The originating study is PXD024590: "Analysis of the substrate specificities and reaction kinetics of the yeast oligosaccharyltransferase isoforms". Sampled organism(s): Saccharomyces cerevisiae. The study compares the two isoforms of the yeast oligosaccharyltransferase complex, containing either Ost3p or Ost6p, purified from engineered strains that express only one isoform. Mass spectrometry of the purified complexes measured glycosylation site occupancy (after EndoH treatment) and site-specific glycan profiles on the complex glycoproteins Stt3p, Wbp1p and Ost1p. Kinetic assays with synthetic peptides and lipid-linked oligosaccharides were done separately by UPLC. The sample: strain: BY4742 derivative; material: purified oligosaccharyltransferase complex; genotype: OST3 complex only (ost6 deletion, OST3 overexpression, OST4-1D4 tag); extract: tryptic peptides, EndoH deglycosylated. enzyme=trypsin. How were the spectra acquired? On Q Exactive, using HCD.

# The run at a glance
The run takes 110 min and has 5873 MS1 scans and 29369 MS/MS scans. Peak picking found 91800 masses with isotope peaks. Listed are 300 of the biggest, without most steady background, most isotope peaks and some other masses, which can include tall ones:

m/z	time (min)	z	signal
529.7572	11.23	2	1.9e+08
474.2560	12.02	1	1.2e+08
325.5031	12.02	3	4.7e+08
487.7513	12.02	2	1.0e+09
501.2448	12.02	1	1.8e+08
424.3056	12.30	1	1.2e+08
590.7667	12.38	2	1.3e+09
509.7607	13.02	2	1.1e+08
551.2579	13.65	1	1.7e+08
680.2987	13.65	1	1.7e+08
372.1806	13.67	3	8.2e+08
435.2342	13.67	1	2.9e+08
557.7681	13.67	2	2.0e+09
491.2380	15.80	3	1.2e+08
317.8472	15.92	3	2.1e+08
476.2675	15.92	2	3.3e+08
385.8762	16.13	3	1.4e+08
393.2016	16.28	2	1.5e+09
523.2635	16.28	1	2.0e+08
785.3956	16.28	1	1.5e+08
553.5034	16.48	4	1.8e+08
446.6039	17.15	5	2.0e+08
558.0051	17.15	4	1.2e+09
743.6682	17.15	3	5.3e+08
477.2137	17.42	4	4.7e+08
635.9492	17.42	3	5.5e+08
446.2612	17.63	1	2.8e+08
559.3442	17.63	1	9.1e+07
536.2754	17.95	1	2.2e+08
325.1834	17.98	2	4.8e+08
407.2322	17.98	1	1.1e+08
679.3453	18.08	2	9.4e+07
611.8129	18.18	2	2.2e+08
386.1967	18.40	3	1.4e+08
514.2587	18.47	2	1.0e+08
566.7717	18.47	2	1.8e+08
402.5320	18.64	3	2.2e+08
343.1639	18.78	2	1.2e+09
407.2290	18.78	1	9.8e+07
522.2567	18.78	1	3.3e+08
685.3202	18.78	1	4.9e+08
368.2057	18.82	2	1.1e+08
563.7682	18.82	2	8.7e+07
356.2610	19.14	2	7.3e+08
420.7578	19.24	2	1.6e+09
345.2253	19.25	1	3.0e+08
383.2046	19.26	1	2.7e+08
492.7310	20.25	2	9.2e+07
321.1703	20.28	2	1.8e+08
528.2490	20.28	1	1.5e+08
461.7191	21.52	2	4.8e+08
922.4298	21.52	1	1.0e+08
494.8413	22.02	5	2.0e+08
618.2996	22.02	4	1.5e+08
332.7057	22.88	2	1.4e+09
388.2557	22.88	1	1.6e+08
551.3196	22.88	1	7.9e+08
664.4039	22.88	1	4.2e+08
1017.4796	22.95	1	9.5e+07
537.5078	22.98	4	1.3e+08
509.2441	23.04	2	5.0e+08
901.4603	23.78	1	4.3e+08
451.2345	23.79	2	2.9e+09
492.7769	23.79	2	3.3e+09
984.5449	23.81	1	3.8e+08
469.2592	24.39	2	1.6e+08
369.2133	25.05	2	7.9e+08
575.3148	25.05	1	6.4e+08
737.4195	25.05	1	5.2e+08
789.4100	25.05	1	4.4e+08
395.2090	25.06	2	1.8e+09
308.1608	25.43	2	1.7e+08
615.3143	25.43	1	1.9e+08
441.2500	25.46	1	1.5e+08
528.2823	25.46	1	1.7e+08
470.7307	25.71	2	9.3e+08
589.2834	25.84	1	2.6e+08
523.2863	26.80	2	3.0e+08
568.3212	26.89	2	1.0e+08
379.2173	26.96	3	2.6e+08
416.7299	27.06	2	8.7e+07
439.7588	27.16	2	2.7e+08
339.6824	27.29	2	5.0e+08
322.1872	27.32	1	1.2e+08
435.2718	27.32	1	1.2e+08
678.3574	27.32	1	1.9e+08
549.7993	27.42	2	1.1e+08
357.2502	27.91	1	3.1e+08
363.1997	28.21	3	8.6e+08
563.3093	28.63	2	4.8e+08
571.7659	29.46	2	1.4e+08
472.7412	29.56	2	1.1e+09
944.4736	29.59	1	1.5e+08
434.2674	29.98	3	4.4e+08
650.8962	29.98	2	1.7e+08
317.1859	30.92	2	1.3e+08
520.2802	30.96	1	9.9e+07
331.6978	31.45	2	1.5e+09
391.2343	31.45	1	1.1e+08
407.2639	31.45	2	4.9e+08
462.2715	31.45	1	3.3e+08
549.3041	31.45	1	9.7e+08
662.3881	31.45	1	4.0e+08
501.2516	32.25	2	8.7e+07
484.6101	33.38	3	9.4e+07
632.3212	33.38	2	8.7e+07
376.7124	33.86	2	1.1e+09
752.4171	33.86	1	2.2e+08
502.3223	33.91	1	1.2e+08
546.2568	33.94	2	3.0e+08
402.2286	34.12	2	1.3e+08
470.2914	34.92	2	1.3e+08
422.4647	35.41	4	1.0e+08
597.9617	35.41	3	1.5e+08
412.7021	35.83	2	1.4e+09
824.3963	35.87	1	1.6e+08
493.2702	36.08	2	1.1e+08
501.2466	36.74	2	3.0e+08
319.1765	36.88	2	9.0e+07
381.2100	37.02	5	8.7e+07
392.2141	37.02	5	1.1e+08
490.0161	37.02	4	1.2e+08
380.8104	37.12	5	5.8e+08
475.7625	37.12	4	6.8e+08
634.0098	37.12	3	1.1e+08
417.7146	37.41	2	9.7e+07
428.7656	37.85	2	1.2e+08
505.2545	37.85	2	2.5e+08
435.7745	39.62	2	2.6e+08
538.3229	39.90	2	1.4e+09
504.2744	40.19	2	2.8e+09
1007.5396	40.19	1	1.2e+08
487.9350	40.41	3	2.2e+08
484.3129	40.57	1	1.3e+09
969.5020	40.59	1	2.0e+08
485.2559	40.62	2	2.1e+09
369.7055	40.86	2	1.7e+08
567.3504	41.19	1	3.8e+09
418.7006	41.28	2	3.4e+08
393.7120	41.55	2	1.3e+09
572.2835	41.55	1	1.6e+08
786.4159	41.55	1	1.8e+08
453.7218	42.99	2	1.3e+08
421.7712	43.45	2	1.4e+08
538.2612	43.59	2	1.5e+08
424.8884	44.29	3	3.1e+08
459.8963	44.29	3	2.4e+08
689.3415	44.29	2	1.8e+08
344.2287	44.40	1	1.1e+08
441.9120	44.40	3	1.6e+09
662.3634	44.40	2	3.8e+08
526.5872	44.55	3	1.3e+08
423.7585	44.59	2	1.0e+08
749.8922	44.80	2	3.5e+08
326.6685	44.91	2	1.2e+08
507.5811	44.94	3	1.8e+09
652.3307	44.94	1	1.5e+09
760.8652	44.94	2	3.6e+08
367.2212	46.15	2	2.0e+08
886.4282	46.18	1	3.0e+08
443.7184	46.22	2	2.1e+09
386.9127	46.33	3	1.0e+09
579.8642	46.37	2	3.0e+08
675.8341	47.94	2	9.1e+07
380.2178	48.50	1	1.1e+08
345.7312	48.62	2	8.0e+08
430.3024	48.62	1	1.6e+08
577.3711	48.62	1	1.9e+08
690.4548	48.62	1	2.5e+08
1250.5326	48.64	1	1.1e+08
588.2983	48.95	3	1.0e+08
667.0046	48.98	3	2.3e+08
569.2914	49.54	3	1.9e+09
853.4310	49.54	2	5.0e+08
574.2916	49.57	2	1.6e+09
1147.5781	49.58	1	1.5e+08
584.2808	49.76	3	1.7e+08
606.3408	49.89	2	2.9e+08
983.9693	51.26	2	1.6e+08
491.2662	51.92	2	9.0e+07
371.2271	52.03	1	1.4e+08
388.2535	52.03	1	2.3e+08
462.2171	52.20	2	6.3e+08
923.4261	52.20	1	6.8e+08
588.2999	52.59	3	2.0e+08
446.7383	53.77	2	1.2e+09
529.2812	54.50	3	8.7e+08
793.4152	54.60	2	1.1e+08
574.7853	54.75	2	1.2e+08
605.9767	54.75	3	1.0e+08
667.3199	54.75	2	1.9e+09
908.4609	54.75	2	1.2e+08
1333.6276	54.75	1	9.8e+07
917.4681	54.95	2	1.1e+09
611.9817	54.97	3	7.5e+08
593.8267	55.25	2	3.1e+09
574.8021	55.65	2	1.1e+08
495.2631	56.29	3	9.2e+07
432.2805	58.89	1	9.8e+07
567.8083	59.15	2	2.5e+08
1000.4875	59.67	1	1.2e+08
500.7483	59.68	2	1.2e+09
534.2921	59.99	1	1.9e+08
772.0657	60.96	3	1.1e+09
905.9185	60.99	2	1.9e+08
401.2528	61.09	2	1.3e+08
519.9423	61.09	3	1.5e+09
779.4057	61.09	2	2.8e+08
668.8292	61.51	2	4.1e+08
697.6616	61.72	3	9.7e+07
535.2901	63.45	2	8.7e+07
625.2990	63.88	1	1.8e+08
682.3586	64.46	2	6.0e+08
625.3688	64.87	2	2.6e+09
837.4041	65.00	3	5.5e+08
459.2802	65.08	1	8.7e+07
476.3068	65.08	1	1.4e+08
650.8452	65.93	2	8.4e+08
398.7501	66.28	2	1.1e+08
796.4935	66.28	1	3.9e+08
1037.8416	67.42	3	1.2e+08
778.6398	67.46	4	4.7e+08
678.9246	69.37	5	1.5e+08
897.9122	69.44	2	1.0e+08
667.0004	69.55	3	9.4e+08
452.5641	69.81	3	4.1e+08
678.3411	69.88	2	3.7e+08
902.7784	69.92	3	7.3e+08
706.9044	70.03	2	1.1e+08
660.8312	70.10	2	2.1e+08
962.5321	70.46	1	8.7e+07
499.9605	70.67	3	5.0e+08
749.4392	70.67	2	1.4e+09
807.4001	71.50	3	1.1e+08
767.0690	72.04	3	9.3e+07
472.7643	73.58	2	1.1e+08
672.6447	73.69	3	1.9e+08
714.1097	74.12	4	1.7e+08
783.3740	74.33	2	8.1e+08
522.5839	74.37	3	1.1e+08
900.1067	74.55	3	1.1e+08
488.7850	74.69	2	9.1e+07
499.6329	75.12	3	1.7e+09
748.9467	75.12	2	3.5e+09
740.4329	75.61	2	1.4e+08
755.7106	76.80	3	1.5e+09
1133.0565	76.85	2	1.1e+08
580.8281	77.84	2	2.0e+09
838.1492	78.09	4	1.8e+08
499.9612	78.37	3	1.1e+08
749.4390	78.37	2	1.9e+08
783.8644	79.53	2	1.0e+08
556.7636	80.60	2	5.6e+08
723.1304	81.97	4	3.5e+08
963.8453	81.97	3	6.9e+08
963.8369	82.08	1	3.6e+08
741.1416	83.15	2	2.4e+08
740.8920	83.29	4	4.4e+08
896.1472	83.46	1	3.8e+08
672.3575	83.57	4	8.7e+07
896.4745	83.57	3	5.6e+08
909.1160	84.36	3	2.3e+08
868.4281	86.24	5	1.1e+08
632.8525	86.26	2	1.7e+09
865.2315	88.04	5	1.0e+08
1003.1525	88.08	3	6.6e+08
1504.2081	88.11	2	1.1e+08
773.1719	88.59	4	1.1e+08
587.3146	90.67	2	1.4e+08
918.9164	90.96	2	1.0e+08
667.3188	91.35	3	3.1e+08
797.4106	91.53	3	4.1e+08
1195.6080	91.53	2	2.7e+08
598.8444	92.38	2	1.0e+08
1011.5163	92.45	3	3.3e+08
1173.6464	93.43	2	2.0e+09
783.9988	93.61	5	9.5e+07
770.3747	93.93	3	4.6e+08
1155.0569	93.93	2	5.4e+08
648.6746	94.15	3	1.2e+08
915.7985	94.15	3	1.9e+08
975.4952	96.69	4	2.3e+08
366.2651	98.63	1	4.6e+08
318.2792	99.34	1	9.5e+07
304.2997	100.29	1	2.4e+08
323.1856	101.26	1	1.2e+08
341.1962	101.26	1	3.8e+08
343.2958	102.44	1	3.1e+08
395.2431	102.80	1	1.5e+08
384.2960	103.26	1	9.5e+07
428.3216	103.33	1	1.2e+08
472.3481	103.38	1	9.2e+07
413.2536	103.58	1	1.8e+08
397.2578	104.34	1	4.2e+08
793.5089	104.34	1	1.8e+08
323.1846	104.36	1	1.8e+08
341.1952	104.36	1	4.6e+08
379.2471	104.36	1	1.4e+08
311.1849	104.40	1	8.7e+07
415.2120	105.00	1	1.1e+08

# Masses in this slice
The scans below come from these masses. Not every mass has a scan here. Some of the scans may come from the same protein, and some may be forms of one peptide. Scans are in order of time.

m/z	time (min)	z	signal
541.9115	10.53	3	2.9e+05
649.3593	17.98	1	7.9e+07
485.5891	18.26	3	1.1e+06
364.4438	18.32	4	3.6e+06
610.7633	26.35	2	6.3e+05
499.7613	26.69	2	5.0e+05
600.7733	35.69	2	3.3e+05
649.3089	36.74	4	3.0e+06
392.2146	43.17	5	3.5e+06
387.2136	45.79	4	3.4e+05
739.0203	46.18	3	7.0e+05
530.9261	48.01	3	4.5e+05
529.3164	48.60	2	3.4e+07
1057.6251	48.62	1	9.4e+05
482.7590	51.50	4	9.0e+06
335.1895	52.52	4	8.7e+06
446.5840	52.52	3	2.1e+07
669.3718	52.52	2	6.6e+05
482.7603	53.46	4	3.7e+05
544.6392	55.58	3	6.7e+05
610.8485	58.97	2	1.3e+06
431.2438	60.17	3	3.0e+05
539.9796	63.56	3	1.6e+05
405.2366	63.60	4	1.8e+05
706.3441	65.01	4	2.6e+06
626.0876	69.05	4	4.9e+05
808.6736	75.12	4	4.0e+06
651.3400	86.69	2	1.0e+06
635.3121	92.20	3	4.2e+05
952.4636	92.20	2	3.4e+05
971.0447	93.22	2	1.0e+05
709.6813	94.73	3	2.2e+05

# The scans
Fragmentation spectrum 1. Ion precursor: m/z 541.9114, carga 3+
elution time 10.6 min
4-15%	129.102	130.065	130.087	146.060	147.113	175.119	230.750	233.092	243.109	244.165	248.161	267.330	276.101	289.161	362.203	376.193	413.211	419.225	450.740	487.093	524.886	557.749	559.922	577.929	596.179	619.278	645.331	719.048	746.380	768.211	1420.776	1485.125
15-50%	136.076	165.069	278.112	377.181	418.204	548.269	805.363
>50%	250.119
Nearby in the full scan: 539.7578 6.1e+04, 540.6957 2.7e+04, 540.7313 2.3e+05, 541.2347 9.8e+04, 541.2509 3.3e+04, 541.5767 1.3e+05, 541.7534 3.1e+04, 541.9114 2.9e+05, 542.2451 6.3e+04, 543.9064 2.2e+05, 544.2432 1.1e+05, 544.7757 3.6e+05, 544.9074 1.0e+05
Plausible peptides:
1. NYVNQNNNNEGNTK at M+1 (0.98)
Protein: Ras-like protein 1 (RAS1, P01119)
Assignments: 147.113 [y1], 248.161 [y2], 362.203 [y3], 419.225 [y4], 548.269 [y5], 278.112 [b2], 377.181 [b3], 619.278 [b5], 129.102 [y1-H2O], 130.087 [y1-NH3], 557.749 [y10-H2O²⁺], 250.119 [a2], 243.109 [internal NQ], 136.076 [immonium Y]

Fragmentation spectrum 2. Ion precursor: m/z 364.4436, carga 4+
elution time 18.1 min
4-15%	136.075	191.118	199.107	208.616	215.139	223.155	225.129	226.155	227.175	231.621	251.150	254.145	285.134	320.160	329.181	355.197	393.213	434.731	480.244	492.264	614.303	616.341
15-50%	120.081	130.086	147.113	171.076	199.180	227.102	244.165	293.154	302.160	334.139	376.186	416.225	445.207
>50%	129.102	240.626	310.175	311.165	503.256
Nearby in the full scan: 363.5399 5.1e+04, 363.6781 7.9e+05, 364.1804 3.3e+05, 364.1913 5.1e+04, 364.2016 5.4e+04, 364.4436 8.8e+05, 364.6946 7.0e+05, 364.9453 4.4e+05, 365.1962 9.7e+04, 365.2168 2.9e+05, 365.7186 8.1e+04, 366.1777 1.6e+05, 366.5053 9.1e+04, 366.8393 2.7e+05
Plausible peptides:
1. PEIHHIFHAEPK (0.80)
2. other (0.20)
Protein: Dolichyl-diphosphooligosaccharide--protein glycosyltransferase subunit SWP1 (SWP1, Q02795), if the peptide is right
Assignments: 147.113 [y1], 244.165 [y2], 227.102 [b2], 614.303 [b5], 129.102 [y1-H2O], 130.086 [y1-NH3], 226.155 [y2-H2O], 355.197 [y3-H2O], 199.107 [a2], 120.081 [immonium F]

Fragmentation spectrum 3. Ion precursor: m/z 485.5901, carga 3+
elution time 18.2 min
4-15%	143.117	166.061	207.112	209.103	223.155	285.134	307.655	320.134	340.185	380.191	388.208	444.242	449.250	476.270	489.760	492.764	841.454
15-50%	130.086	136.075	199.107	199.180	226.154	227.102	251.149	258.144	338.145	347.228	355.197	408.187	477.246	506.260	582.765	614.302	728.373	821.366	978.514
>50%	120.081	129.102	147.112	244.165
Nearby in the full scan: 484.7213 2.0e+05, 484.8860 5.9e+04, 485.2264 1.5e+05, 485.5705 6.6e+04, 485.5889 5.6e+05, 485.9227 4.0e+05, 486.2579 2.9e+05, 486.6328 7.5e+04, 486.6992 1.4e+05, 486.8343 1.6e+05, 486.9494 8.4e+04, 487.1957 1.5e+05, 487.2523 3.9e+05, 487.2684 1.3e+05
Plausible peptides:
1. PEIHHIFHAEPK (0.99)
Protein: Dolichyl-diphosphooligosaccharide--protein glycosyltransferase subunit SWP1 (SWP1, Q02795)
Assignments: 147.112 [y1], 244.165 [y2], 444.242 [y4], 728.373 [y6], 841.454 [y7], 978.514 [y8], 489.760 [y8²⁺], 227.102 [b2], 340.185 [b3], 477.246 [b4], 614.302 [b5], 307.655 [b5²⁺], 506.260 [b8²⁺], 129.102 [y1-H2O], 130.086 [y1-NH3], 226.154 [y2-H2O], 355.197 [y3-H2O], 199.107 [a2], 449.250 [a4], 209.103 [internal HA], 223.155 [internal IH-CO], 251.149 [internal IH], 285.134 [internal FH], 320.134 [internal HAE-H2O], 338.145 [internal HAE], 380.191 [internal EIH], 388.208 [internal IHH], 120.081 [immonium F]

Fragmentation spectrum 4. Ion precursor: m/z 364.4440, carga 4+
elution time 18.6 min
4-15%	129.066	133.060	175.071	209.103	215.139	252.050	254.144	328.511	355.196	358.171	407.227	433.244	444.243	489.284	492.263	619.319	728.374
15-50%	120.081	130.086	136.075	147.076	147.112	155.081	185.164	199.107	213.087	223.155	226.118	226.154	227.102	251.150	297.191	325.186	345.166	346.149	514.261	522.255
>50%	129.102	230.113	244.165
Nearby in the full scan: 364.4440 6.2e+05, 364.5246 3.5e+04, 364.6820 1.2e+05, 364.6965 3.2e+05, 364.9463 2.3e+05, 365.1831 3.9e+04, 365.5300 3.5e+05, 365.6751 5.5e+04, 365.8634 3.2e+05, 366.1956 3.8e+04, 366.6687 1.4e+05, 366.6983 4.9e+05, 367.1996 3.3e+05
The same neutral mass as scan 3, in a different charge state and at about the same time. Recurring here: scan 3's b2, y1, y2, y4 and y6.
Plausible peptides:
1. PEIHHIFHAEPK (0.90)
Protein: Dolichyl-diphosphooligosaccharide--protein glycosyltransferase subunit SWP1 (SWP1, Q02795)
Assignments: 147.112 [y1], 244.165 [y2], 444.243 [y4], 728.374 [y6], 227.102 [b2], 129.102 [y1-H2O], 130.086 [y1-NH3], 226.154 [y2-H2O], 355.196 [y3-H2O], 199.107 [a2], 120.081 [immonium F]

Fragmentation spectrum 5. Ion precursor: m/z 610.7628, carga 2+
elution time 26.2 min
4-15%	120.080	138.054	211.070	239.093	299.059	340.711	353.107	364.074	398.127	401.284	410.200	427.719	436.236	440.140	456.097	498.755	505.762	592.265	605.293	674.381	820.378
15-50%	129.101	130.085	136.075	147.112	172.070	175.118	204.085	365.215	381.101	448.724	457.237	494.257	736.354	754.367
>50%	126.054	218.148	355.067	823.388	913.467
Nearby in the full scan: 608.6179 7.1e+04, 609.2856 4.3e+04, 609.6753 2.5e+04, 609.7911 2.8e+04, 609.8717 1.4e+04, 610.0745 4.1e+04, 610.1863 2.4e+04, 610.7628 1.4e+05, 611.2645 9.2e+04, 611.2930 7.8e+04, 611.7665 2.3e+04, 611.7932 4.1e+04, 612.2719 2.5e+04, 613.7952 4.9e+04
Plausible peptides: not identified

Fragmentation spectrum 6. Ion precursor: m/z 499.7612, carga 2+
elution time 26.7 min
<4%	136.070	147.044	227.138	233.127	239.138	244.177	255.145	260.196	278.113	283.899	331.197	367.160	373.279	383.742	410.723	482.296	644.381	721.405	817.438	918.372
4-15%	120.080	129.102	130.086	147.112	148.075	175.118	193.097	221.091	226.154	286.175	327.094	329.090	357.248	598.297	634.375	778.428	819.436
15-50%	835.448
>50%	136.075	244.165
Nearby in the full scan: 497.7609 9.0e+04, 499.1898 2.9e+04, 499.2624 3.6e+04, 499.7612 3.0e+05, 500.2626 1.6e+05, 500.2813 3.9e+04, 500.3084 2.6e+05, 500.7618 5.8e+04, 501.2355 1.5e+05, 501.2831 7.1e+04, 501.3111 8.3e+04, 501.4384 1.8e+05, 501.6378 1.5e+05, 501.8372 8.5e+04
Plausible peptides:
1. YGGSSSSILK (0.99)
Protein: Protein transport protein SBH2 (SBH2, P52871)
Assignments: 147.112 [y1], 260.196 [y2], 373.279 [y3], 634.375 [y6], 721.405 [y7], 778.428 [y8], 835.448 [y9], 221.091 [b2], 278.113 [b3], 129.102 [y1-H2O], 130.086 [y1-NH3], 817.438 [y9-H2O], 193.097 [a2], 136.075 [immonium Y]

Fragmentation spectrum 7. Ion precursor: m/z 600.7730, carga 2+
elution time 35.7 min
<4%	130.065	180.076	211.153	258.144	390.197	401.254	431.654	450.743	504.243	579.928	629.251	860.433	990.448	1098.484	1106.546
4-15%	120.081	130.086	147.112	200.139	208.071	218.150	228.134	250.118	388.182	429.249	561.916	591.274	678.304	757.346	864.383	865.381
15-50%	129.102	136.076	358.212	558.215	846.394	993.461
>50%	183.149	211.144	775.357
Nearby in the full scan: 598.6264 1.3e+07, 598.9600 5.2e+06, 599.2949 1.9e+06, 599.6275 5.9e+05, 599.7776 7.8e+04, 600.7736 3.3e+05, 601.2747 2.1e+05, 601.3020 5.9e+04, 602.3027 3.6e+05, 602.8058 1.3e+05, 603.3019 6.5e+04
Plausible peptides: no confident match

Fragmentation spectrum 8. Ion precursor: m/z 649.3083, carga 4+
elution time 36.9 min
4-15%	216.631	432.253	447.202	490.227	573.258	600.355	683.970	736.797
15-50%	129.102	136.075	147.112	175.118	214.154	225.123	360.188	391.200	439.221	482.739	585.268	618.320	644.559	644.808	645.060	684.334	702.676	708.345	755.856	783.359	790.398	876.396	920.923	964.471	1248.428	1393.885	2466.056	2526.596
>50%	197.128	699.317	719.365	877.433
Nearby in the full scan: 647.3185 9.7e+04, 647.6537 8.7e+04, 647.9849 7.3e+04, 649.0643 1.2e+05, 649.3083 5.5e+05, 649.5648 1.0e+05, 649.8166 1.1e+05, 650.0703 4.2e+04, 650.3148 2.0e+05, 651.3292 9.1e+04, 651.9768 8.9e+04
Plausible peptides:
1. Q(deam)LDNTNEIRDSELTSSATADREK (0.40)
2. QLDN(deam)TNEIRDSELTSSATADREK (0.25)
3. QLDNTN(deam)EIRDSELTSSATADREK (0.20)
Protein: Ras-like protein 1 (RAS1, P01119)
Assignments under the best match: 147.112 [y1], 432.253 [y3], 216.631 [y3²⁺], 618.320 [y5], 719.365 [y6], 360.188 [y6²⁺], 790.398 [y7], 877.433 [y8], 439.221 [y8²⁺], 964.471 [y9], 482.739 [y9²⁺], 708.345 [y19³⁺], 573.258 [b5], 129.102 [y1-H2O], 225.123 [b2-H2O], 644.808 [p-H2O⁴⁺], 645.060 [p-NH3⁴⁺]

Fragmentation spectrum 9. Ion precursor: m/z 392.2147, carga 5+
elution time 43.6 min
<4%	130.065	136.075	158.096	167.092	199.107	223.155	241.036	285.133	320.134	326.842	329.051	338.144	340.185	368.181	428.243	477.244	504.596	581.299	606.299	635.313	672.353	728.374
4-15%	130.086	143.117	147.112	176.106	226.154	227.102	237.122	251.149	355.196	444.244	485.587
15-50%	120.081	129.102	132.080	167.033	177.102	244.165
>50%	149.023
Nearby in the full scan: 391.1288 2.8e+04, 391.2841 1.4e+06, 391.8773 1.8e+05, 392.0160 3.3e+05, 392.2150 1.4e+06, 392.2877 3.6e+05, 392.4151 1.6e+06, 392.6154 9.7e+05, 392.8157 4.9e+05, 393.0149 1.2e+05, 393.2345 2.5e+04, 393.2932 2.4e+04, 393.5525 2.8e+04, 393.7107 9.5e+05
Plausible peptides:
1. (cam)-FGIKPEIHHIFHAEPK (0.10)
2. FGIKPEIH(cam)HIFHAEPK (0.10)
3. FGIKPEIHH(cam)IFHAEPK (0.10)
4. FGIK(cam)PEIHHIFHAEPK (0.05)
5. other (0.65)
The peaks do not settle the modification site.
Protein: Dolichyl-diphosphooligosaccharide--protein glycosyltransferase subunit SWP1 (SWP1, Q02795), if the peptide is right
Assignments under the best match: 147.112 [y1], 244.165 [y2], 444.244 [y4], 581.299 [y5], 728.374 [y6], 326.842 [y8³⁺], 485.587 [y12³⁺], 129.102 [y1-H2O], 130.086 [y1-NH3], 226.154 [y2-H2O], 355.196 [y3-H2O], 177.102 [a1], 320.134 [internal HAE-H2O], 338.144 [internal HAE], 340.185 [internal PEI], 477.244 [internal PEIH], 120.081 [immonium F]

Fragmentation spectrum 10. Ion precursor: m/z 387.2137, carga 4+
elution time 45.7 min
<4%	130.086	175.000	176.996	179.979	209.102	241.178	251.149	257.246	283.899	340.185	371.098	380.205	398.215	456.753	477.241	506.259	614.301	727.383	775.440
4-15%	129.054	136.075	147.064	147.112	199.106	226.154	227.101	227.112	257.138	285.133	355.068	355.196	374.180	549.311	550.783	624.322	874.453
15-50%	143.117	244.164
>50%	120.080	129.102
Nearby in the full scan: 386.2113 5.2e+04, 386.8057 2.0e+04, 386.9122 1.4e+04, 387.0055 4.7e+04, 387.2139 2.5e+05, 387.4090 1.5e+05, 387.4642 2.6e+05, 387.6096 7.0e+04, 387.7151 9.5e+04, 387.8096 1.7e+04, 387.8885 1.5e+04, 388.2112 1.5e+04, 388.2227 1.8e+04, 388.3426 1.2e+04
Plausible peptides:
1. FGIKPEIHHIFHA (0.90)
Protein: Dolichyl-diphosphooligosaccharide--protein glycosyltransferase subunit SWP1 (SWP1, Q02795)
Assignments: 227.112 [y2], 374.180 [y3], 624.322 [y5], 550.783 [y9²⁺], 209.102 [y2-H2O], 340.185 [internal PEI], 355.196 [internal KPE], 398.215 [internal HIF], 477.241 [internal PEIH], 614.301 [internal PEIHH], 727.383 [internal PEIHHI], 120.080 [immonium F]

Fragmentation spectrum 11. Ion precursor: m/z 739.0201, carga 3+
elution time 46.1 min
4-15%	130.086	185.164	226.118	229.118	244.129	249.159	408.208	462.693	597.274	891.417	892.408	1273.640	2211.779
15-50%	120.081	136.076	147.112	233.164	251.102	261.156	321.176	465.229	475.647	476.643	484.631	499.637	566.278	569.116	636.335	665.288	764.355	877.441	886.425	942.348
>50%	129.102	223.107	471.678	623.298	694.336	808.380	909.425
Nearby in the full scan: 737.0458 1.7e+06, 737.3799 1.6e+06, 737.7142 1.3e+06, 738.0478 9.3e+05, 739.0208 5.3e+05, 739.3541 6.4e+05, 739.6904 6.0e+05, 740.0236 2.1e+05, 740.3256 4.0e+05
Plausible peptides:
1. KNN(deam)GSYVLDNSLTNAGTGSSSK (0.75)
2. KN(deam)NGSYVLDNSLTNAGTGSSSK (0.25)
The peaks do not settle the modification site.
Protein: Ras-like protein 1 (RAS1, P01119)
Assignments under the best match: 147.112 [y1], 321.176 [y3], 408.208 [y4], 465.229 [y5], 566.278 [y6], 623.298 [y7], 694.336 [y8], 808.380 [y9], 909.425 [y10], 665.288 [b6], 764.355 [b7], 877.441 [b8], 597.274 [b11²⁺], 129.102 [y1-H2O], 130.086 [y1-NH3], 891.417 [y10-H2O], 892.408 [y10-NH3], 226.118 [b2-NH3], 223.107 [internal SY-CO], 229.118 [internal LD], 251.102 [internal SY], 136.076 [immonium Y]

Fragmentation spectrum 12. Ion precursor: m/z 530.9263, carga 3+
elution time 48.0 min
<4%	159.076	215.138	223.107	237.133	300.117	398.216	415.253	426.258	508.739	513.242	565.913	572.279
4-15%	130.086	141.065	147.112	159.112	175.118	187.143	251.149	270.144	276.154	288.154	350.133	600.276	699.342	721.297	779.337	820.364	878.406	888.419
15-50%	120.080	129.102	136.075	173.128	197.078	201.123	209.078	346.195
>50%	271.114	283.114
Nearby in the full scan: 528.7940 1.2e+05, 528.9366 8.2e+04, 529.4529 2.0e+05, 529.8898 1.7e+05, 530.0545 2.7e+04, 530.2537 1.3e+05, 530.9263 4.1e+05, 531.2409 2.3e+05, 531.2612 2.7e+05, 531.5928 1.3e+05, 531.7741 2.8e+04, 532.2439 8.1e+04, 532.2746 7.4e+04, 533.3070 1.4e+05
Plausible peptides: none found

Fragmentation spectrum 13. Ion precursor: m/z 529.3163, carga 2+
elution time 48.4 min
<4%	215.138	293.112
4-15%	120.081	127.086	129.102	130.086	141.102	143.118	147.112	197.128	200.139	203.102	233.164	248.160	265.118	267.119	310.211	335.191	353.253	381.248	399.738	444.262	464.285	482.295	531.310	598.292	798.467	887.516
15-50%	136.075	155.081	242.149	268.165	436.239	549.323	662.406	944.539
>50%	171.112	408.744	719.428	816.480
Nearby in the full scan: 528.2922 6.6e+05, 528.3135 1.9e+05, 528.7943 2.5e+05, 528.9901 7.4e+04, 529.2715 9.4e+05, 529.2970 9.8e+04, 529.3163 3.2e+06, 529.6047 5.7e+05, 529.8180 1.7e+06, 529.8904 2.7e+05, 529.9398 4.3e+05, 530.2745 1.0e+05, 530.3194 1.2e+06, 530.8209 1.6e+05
Plausible peptides:
1. LGAPGLLTSTK (0.99)
Protein: Dolichyl-diphosphooligosaccharide--protein glycosyltransferase subunit SWP1 (SWP1, Q02795)
Assignments: 147.112 [y1], 248.160 [y2], 335.191 [y3], 436.239 [y4], 549.323 [y5], 662.406 [y6], 719.428 [y7], 816.480 [y8], 408.744 [y8²⁺], 887.516 [y9], 444.262 [y9²⁺], 944.539 [y10], 171.112 [b2], 242.149 [b3], 129.102 [y1-H2O], 130.086 [y1-NH3], 531.310 [y5-H2O], 798.467 [y8-H2O], 399.738 [y8-H2O²⁺], 143.118 [a2], 127.086 [internal PG-CO], 155.081 [internal PG], 197.128 [internal LT-H2O], 215.138 [internal LT], 268.165 [internal PGL], 381.248 [internal PGLL], 482.295 [internal PGLLT]

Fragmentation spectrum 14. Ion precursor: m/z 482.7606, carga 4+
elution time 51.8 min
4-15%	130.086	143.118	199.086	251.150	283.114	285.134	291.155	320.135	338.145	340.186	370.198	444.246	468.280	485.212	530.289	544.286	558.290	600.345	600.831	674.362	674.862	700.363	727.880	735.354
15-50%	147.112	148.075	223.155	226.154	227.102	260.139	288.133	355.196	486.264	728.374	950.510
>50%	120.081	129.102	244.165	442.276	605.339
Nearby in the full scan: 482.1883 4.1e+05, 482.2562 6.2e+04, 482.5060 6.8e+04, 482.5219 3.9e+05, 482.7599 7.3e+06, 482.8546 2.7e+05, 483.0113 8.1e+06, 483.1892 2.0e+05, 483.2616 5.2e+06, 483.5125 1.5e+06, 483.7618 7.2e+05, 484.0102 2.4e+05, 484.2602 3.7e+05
Against scan 3, the neutral mass is about 473.26 Da heavier. Recurring here: that scan's y1, y2, y4 and y6. Moved by the same mass, divided by the ion's charge: that scan's b2 to 700.363 (b6 here), b4 to 950.510 (b8 here), b5²⁺ to 544.286 (b9²⁺ here).
Plausible peptides:
1. (fo)-FGIKPEIHHIFHAEPK (0.75)
2. FGIK(fo)PEIHHIFHAEPK (0.05)
3. other (0.20)
The peaks do not settle the modification site.
Protein: Dolichyl-diphosphooligosaccharide--protein glycosyltransferase subunit SWP1 (SWP1, Q02795), if the peptide is right
Assignments under the best match: 147.112 [y1], 244.165 [y2], 444.246 [y4], 291.155 [y5²⁺], 728.374 [y6], 558.290 [y9²⁺], 727.880 [y12²⁺], 700.363 [b6], 950.510 [b8], 544.286 [b9²⁺], 600.831 [b10²⁺], 674.362 [b11²⁺], 129.102 [y1-H2O], 130.086 [y1-NH3], 226.154 [y2-H2O], 355.196 [y3-H2O], 148.075 [a1], 223.155 [internal IH-CO], 227.102 [internal PE], 251.150 [internal IH], 285.134 [internal FH], 320.135 [internal HAE-H2O], 338.145 [internal HAE], 340.186 [internal PEI], 468.280 [internal IKPE], 485.212 [internal FHAE], 120.081 [immonium F], 674.862 [b11²⁺ M+1]

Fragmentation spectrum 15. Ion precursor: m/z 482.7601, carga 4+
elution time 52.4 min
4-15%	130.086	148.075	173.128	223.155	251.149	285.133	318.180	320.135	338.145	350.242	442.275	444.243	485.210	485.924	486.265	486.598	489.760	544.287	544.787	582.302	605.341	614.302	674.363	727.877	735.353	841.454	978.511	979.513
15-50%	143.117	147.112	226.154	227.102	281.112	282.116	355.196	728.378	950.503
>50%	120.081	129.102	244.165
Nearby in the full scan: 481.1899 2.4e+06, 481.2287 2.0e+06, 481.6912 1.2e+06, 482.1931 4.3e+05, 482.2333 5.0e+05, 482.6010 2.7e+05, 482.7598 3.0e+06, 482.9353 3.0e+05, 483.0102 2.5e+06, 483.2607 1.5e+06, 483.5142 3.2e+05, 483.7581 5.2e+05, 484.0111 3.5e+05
Against scan 3, the neutral mass is about 473.26 Da heavier. The peaks in common include that scan's y1, y2, y4, y7, y8 and y8²⁺. Moved by the same mass, divided by the ion's charge: that scan's b4 to 950.503 (b8 here), b5²⁺ to 544.287 (b9²⁺ here).
Plausible peptides:
1. (fo)-FGIKPEIHHIFHAEPK (0.55)
2. FGIK(fo)PEIHHIFHAEPK (0.30)
3. other (0.15)
The peaks do not settle the modification site.
Protein: Dolichyl-diphosphooligosaccharide--protein glycosyltransferase subunit SWP1 (SWP1, Q02795)
Assignments under the best match: 147.112 [y1], 244.165 [y2], 444.243 [y4], 841.454 [y7], 978.511 [y8], 489.760 [y8²⁺], 727.877 [y12²⁺], 950.503 [b8], 544.287 [b9²⁺], 674.363 [b11²⁺], 129.102 [y1-H2O], 130.086 [y1-NH3], 226.154 [y2-H2O], 355.196 [y3-H2O], 148.075 [a1], 318.180 [a3], 223.155 [internal IH-CO], 227.102 [internal PE], 251.149 [internal IH], 285.133 [internal FH], 320.135 [internal HAE-H2O], 338.145 [internal HAE], 485.210 [internal FHAE], 614.302 [internal PEIHH], 120.081 [immonium F], 544.787 [b9²⁺ M+1], 979.513 [y8 M+1]

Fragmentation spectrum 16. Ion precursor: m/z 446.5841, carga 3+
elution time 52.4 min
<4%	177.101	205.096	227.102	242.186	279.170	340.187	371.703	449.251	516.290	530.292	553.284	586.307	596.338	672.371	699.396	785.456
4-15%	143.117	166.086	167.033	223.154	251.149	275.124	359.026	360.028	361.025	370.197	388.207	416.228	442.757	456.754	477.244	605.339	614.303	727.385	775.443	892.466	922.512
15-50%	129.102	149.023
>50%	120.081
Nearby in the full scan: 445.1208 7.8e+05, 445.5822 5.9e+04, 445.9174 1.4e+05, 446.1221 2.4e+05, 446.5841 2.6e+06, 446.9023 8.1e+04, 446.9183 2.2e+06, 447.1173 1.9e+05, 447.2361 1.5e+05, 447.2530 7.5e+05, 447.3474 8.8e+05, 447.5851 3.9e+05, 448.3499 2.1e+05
Plausible peptides:
1. FGIKPEIHHIF (0.99)
Protein: Dolichyl-diphosphooligosaccharide--protein glycosyltransferase subunit SWP1 (SWP1, Q02795)
Assignments: 166.086 [y1], 279.170 [y2], 416.228 [y3], 553.284 [y4], 892.466 [y7], 205.096 [b2], 672.371 [b6], 785.456 [b7], 922.512 [b8], 530.292 [b9²⁺], 177.101 [a2], 223.154 [internal IH-CO], 227.102 [internal PE], 242.186 [internal IK], 251.149 [internal IH], 275.124 [internal HH], 340.187 [internal PEI], 388.207 [internal IHH], 477.244 [internal PEIH], 614.303 [internal PEIHH], 727.385 [internal PEIHHI], 120.081 [immonium F]

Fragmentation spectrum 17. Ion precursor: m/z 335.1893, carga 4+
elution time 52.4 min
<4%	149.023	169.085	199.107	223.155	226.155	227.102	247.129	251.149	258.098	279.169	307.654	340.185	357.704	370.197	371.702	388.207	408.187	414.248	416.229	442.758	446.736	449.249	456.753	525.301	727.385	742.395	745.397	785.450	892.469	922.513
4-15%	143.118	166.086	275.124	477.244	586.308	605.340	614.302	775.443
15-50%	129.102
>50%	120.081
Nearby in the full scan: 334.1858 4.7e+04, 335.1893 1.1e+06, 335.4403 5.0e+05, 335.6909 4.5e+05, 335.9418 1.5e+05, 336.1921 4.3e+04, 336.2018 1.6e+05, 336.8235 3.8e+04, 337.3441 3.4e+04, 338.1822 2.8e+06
Same neutral mass as scan 16, at another charge and at about the same time. Recurring here: scan 16's b7, b8, y1, y2, y3 and y7.
Plausible peptides:
1. FGIKPEIHHIF (0.75)
2. other (0.25)
Protein: Dolichyl-diphosphooligosaccharide--protein glycosyltransferase subunit SWP1 (SWP1, Q02795), if the peptide is right
Assignments: 166.086 [y1], 279.169 [y2], 416.229 [y3], 892.469 [y7], 446.736 [y7²⁺], 785.450 [b7], 922.513 [b8], 199.107 [internal PE-CO], 223.155 [internal IH-CO], 226.155 [internal KP], 227.102 [internal PE], 247.129 [internal HH-CO], 251.149 [internal IH], 275.124 [internal HH], 340.185 [internal PEI], 388.207 [internal IHH], 477.244 [internal PEIH], 614.302 [internal PEIHH], 727.385 [internal PEIHHI], 120.081 [immonium F]

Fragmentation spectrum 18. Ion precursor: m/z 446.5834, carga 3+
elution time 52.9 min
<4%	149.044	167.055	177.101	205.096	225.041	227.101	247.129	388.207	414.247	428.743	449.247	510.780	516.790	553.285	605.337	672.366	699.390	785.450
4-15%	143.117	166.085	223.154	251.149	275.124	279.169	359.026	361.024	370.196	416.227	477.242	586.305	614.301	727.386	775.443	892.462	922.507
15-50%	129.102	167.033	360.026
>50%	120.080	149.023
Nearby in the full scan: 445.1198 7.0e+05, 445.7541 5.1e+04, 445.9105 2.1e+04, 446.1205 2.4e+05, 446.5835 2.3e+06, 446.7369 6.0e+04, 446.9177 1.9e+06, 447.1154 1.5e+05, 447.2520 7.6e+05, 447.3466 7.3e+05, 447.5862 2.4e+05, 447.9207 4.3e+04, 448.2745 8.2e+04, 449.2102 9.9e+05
Same precursor as scan 16. Shared peaks include that scan's b6, b7, b8, y1, y2, y3, y4 and y7.
Plausible peptides:
1. FGIKPEIHHIF (0.99)
Protein: Dolichyl-diphosphooligosaccharide--protein glycosyltransferase subunit SWP1 (SWP1, Q02795)
Assignments: 166.085 [y1], 279.169 [y2], 416.227 [y3], 553.285 [y4], 892.462 [y7], 510.780 [y8²⁺], 205.096 [b2], 672.366 [b6], 785.450 [b7], 922.507 [b8], 177.101 [a2], 388.207 [internal IHH], 477.242 [internal PEIH], 614.301 [internal PEIHH], 727.386 [internal PEIHHI], 120.080 [immonium F]

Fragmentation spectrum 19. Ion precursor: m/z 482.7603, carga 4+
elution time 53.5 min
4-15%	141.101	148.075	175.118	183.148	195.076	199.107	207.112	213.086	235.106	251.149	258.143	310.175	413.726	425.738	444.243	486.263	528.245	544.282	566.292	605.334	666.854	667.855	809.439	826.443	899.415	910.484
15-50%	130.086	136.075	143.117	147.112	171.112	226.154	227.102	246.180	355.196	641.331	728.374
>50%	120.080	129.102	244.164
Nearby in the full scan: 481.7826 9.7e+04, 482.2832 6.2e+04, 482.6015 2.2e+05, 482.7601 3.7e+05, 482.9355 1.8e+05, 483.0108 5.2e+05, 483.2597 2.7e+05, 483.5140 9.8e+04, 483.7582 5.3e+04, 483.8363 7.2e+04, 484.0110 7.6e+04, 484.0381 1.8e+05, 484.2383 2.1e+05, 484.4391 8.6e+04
Plausible peptides:
1. (fo)-FGIKPEIHHIFHAEPK (0.35)
2. other (0.65)
Protein: Dolichyl-diphosphooligosaccharide--protein glycosyltransferase subunit SWP1 (SWP1, Q02795), if the peptide is right
Assignments: 147.112 [y1], 244.164 [y2], 444.243 [y4], 728.374 [y6], 544.282 [b9²⁺], 129.102 [y1-H2O], 130.086 [y1-NH3], 226.154 [y2-H2O], 355.196 [y3-H2O], 148.075 [a1], 120.080 [immonium F]

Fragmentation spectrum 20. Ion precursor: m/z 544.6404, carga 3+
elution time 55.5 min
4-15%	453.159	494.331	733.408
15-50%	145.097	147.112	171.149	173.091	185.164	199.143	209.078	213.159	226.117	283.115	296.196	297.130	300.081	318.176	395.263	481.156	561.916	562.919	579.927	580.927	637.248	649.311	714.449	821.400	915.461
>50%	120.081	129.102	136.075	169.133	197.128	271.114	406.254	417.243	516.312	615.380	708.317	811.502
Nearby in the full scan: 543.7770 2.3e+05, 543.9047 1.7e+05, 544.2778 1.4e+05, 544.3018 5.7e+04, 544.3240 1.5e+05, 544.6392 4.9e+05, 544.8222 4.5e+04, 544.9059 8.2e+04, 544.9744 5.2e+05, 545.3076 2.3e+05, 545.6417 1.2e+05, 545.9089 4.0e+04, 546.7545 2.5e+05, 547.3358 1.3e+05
Plausible peptides:
1. VKDSDYIPVVVVGNK (0.99)
Protein: Ras-like protein 1 (RAS1, P01119)
Assignments: 147.112 [y1], 318.176 [y3], 417.243 [y4], 516.312 [y5], 615.380 [y6], 714.449 [y7], 811.502 [y8], 406.254 [y8²⁺], 708.317 [b6], 821.400 [b7], 129.102 [y1-H2O], 169.133 [internal PV-CO], 171.149 [internal VV-CO], 197.128 [internal PV], 199.143 [internal VV], 296.196 [internal PVV], 395.263 [internal PVVV], 481.156 [internal DSDY], 494.331 [internal PVVVV], 136.075 [immonium Y]

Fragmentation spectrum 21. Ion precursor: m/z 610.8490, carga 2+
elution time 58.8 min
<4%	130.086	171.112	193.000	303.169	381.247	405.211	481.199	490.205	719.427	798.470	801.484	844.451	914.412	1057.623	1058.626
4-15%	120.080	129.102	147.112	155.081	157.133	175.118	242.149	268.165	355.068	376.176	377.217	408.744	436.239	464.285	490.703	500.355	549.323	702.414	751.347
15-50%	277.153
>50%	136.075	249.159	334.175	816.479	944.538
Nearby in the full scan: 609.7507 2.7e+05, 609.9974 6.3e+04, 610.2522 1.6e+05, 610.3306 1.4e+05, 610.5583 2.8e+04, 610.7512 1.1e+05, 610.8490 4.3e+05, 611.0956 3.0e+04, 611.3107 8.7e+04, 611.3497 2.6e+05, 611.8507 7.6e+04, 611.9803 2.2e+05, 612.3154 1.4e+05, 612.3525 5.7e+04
Relative to scan 13, this peptide measures about 163.07 Da heavier. The peaks in common include scan 13's y1, y4, y5, y7, y8, y8²⁺ and y10. Moved by the same mass: scan 13's b2 to 334.175 (b3 here), b3 to 405.211 (b4 here).
Plausible peptides:
1. YLGAPGLLTSTK (0.99)
Protein: Dolichyl-diphosphooligosaccharide--protein glycosyltransferase subunit SWP1 (SWP1, Q02795)
Assignments: 147.112 [y1], 436.239 [y4], 549.323 [y5], 719.427 [y7], 816.479 [y8], 408.744 [y8²⁺], 944.538 [y10], 1057.623 [y11], 277.153 [b2], 334.175 [b3], 405.211 [b4], 129.102 [y1-H2O], 130.086 [y1-NH3], 798.470 [y8-H2O], 249.159 [a2], 377.217 [a4], 155.081 [internal PG], 171.112 [internal LG], 242.149 [internal LGA], 268.165 [internal PGL], 381.247 [internal PGLL], 136.075 [immonium Y], 1058.626 [y11 M+1]

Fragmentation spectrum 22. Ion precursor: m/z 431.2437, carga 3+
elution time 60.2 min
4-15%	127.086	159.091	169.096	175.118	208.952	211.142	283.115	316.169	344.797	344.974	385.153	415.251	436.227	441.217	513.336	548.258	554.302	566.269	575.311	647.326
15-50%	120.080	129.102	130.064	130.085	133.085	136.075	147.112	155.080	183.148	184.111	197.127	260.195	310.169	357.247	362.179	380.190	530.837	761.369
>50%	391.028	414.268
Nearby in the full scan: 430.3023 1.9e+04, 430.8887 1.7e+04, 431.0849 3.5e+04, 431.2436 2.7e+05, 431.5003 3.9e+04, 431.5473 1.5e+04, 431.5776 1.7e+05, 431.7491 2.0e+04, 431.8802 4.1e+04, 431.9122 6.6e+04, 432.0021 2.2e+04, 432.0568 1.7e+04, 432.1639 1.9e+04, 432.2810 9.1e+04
Plausible peptides:
1. ELHWVNVGPLK (0.99)
Protein: Uncharacterized protein YMR209C (YMR209C, Q03648)
Assignments: 147.112 [y1], 260.195 [y2], 357.247 [y3], 414.268 [y4], 513.336 [y5], 380.190 [b3], 566.269 [b4], 129.102 [y1-H2O], 130.085 [y1-NH3], 362.179 [b3-H2O], 548.258 [b4-H2O], 647.326 [b5-H2O], 761.369 [b6-H2O], 159.091 [immonium W]

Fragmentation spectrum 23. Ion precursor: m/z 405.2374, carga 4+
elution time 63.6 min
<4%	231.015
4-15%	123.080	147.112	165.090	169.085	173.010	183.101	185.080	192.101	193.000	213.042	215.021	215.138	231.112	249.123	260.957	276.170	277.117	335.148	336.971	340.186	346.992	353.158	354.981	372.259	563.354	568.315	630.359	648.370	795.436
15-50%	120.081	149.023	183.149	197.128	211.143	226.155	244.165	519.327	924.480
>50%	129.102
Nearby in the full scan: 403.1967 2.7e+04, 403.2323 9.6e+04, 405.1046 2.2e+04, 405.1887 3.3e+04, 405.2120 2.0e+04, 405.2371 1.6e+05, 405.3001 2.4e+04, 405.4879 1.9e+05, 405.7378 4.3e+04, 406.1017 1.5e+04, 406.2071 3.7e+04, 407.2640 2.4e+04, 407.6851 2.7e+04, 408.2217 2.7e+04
Plausible peptides:
1. ELLKPLEFEFKPK (0.99)
Protein: Vacuolar ATPase assembly integral membrane protein VPH2 (VPH2, P32341)
Assignments: 147.112 [y1], 244.165 [y2], 372.259 [y3], 519.327 [y4], 648.370 [y5], 795.436 [y6], 924.480 [y7], 129.102 [y1-H2O], 226.155 [y2-H2O], 630.359 [y5-H2O], 563.354 [b5-H2O], 215.138 [a2], 340.186 [internal PLE], 120.081 [immonium F]

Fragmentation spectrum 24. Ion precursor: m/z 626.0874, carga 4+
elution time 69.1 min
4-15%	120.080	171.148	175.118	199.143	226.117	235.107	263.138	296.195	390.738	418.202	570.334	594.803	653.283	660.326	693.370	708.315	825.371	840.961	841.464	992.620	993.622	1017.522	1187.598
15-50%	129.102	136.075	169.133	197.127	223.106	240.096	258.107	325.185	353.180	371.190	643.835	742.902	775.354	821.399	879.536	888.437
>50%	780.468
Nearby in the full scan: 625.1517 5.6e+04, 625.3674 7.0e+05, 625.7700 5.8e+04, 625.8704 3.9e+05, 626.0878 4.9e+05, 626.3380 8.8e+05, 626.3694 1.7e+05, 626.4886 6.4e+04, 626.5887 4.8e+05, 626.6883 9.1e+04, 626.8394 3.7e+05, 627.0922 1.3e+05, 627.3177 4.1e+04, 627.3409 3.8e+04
Against scan 20, the neutral mass is about 869.42 Da heavier. The peaks in common include scan 20's b6 and b7. Moved by the same mass, divided by the ion's charge: scan 20's y3 to 1187.598 (y10 here), y8²⁺ to 840.961 (y15²⁺ here).
Plausible peptides:
1. VKDSDYIPVVVVGNKLDLENER (0.99)
Protein: Ras-like protein 1 (RAS1, P01119)
Assignments: 175.118 [y1], 418.202 [y3], 660.326 [y5], 775.354 [y6], 888.437 [y7], 1187.598 [y10], 643.835 [y11²⁺], 693.370 [y12²⁺], 742.902 [y13²⁺], 840.961 [y15²⁺], 708.315 [b6], 821.399 [b7], 1017.522 [b9], 325.185 [b3-H2O], 296.195 [internal PVV], 136.075 [immonium Y], 841.464 [y15²⁺ M+1]
Likely co-fragmented peptide: EQIVPILNAPR, charge 2, m/z 625.37; its peaks: 258.107 [b2], 371.190 [b3], 570.334 [y5], 780.468 [y7], 879.536 [y8], 992.620 [y9]

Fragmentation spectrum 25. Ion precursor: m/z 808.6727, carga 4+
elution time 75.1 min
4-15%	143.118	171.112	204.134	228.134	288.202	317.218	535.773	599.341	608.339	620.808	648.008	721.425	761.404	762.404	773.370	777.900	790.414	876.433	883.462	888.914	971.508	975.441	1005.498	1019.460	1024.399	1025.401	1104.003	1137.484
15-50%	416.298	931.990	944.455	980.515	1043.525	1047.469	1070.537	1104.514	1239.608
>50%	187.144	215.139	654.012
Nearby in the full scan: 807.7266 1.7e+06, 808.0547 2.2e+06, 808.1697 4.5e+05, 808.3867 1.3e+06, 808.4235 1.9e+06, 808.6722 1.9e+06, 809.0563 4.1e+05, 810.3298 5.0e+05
Plausible peptides: no peptide assigned

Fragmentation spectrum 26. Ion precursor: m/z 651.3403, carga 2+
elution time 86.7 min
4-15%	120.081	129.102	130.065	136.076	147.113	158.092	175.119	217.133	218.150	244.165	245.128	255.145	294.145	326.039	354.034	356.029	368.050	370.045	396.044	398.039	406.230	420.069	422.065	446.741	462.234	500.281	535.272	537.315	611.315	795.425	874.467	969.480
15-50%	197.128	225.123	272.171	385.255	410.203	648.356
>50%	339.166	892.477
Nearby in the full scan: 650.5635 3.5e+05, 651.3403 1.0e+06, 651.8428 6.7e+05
Plausible peptides:
1. (pyro)-QLNAPFLETSAK (0.99)
Protein: Ras-like protein 1 (RAS1, P01119)
Assignments: 147.113 [y1], 218.150 [y2], 406.230 [y4], 535.272 [y5], 648.356 [y6], 795.425 [y7], 892.477 [y8], 446.741 [y8²⁺], 225.123 [b2], 339.166 [b3], 410.203 [b4], 129.102 [y1-H2O], 874.467 [y8-H2O], 197.128 [a2], 217.133 [internal PF-CO], 245.128 [internal PF], 120.081 [immonium F]

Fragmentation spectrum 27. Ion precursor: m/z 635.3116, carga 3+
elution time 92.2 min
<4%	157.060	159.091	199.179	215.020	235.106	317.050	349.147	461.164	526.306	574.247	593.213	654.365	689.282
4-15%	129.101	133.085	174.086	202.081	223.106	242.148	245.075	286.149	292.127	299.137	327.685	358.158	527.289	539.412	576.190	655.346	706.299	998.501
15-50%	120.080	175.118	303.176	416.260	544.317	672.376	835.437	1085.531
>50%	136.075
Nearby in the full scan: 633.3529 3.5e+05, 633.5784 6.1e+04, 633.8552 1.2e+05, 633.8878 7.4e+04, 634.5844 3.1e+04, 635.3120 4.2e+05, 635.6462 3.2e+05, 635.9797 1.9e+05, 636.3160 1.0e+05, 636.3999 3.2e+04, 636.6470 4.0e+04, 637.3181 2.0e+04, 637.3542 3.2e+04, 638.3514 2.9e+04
Plausible peptides:
1. NSFDELLSYYQQIQR (0.99)
Protein: Ras-like protein 1 (RAS1, P01119)
Assignments: 175.118 [y1], 303.176 [y2], 416.260 [y3], 544.317 [y4], 672.376 [y5], 835.437 [y6], 998.501 [y7], 1085.531 [y8], 202.081 [b2], 349.147 [b3], 593.213 [b5], 706.299 [b6], 286.149 [y2-NH3], 526.306 [y4-H2O], 527.289 [y4-NH3], 655.346 [y5-NH3], 576.190 [b5-NH3], 174.086 [a2], 235.106 [internal SF], 242.148 [internal QI], 245.075 [internal DE], 292.127 [internal YQ], 358.158 [internal DEL], 120.080 [immonium F], 136.075 [immonium Y]

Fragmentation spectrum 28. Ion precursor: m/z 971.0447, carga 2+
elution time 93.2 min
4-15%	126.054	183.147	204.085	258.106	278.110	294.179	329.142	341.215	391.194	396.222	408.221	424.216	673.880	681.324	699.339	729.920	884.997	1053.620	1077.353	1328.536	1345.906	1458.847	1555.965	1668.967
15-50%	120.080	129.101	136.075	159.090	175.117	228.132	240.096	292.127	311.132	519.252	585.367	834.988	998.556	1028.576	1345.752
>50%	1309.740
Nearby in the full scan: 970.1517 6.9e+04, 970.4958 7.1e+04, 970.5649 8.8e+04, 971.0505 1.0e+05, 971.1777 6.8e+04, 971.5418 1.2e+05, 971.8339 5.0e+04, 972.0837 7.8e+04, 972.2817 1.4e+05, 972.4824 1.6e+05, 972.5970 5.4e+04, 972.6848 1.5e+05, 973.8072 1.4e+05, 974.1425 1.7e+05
Plausible peptides:
1. INYQIPTLPDLTGNLIR (0.90)
Protein: Uncharacterized protein YMR209C (YMR209C, Q03648)
Assignments: 175.117 [y1], 998.556 [y9], 1309.740 [y12], 228.132 [b2], 391.194 [b3], 519.252 [b4], 341.215 [internal NLI], 136.075 [immonium Y]

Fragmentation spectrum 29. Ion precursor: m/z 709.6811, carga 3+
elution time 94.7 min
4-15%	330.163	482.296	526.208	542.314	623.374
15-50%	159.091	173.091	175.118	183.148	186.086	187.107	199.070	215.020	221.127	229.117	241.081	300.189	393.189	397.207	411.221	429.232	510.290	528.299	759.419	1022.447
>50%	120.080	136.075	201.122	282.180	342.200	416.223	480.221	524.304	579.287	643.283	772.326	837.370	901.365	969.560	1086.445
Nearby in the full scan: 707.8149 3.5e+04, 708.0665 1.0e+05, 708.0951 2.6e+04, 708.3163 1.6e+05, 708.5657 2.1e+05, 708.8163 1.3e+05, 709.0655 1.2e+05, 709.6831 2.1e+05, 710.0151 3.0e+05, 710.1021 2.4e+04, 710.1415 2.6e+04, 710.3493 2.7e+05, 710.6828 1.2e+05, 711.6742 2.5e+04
Plausible peptides:
1. VSILDILDTAGQEEYSAM(ox)R (0.99)
Protein: Ras-like protein 1 (RAS1, P01119) (or a close relative)
Assignments: 175.118 [y1], 393.189 [y3], 480.221 [y4], 643.283 [y5], 772.326 [y6], 901.365 [y7], 1086.445 [y9], 187.107 [b2], 300.189 [b3], 528.299 [b5], 416.223 [y4-CH4SO], 579.287 [y5-CH4SO], 837.370 [y7-CH4SO], 1022.447 [y9-CH4SO], 282.180 [b3-H2O], 510.290 [b5-H2O], 623.374 [b6-H2O], 173.091 [internal TA], 186.086 [internal GQ], 201.122 [internal SI], 229.117 [internal LD], 330.163 [internal LDT], 342.200 [internal ILD], 429.232 [internal SILD], 136.075 [immonium Y]

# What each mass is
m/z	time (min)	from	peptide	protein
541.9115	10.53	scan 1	NYVNQNNNNEGNTK at M+1	RAS1
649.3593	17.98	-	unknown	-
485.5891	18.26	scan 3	PEIHHIFHAEPK	SWP1
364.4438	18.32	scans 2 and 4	PEIHHIFHAEPK	SWP1
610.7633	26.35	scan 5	unknown	-
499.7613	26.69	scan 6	YGGSSSSILK	SBH2
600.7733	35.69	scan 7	unknown	-
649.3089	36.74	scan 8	Q(deam)LDNTNEIRDSELTSSATADREK (uncertain)	RAS1
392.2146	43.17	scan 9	(cam)-FGIKPEIHHIFHAEPK (only a guess)	SWP1, if the peptide is right
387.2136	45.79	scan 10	FGIKPEIHHIFHA	SWP1
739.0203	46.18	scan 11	KNN(deam)GSYVLDNSLTNAGTGSSSK (site uncertain)	RAS1
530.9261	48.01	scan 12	unknown	-
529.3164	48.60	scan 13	LGAPGLLTSTK	SWP1
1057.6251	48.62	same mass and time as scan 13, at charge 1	LGAPGLLTSTK	SWP1
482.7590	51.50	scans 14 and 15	(fo)-FGIKPEIHHIFHAEPK (uncertain)	SWP1, if the peptide is right
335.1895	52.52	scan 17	FGIKPEIHHIF (uncertain)	SWP1, if the peptide is right
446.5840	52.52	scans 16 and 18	FGIKPEIHHIF	SWP1
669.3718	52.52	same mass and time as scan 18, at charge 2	FGIKPEIHHIF	SWP1
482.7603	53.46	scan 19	(fo)-FGIKPEIHHIFHAEPK (only a guess)	SWP1, if the peptide is right
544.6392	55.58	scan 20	VKDSDYIPVVVVGNK	RAS1
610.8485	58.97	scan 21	YLGAPGLLTSTK	SWP1
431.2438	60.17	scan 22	ELHWVNVGPLK	YMR209C
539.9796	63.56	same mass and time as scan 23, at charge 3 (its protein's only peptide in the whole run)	ELLKPLEFEFKPK	VPH2 (rests on one peptide)
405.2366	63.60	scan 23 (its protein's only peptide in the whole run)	ELLKPLEFEFKPK	VPH2 (rests on one peptide)
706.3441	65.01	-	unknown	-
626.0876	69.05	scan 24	VKDSDYIPVVVVGNKLDLENER	RAS1
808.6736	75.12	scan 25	unknown	-
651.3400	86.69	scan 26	(pyro)-QLNAPFLETSAK	RAS1
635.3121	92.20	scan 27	NSFDELLSYYQQIQR	RAS1
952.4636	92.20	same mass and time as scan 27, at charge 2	NSFDELLSYYQQIQR	RAS1
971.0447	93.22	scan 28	INYQIPTLPDLTGNLIR	YMR209C
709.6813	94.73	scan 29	VSILDILDTAGQEEYSAM(ox)R	RAS1 (or a close relative)

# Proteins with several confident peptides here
- Scans 1, 8, 11, 20, 24, 26, 27 and 29: 8 peptides of Ras-like protein 1 (RAS1, P01119). These scans cover residues 57-75, 95-131, 144-155, 184-228 and 245-258 of its 309 residues. 1 of the peptides could also come from a close relative.
- Scans 3, 4, 10, 13, 15, 16, 18 and 21: 6 peptides of Dolichyl-diphosphooligosaccharide--protein glycosyltransferase subunit SWP1 (SWP1, Q02795). These scans cover residues 174-189 and 266-277 of its 286 residues. Scans 2, 9, 14, 17 and 19 may belong here too.
- Scans 22 and 28: 2 peptides of Uncharacterized protein YMR209C (YMR209C, Q03648). These scans cover residues 75-91 and 383-393 of its 457 residues.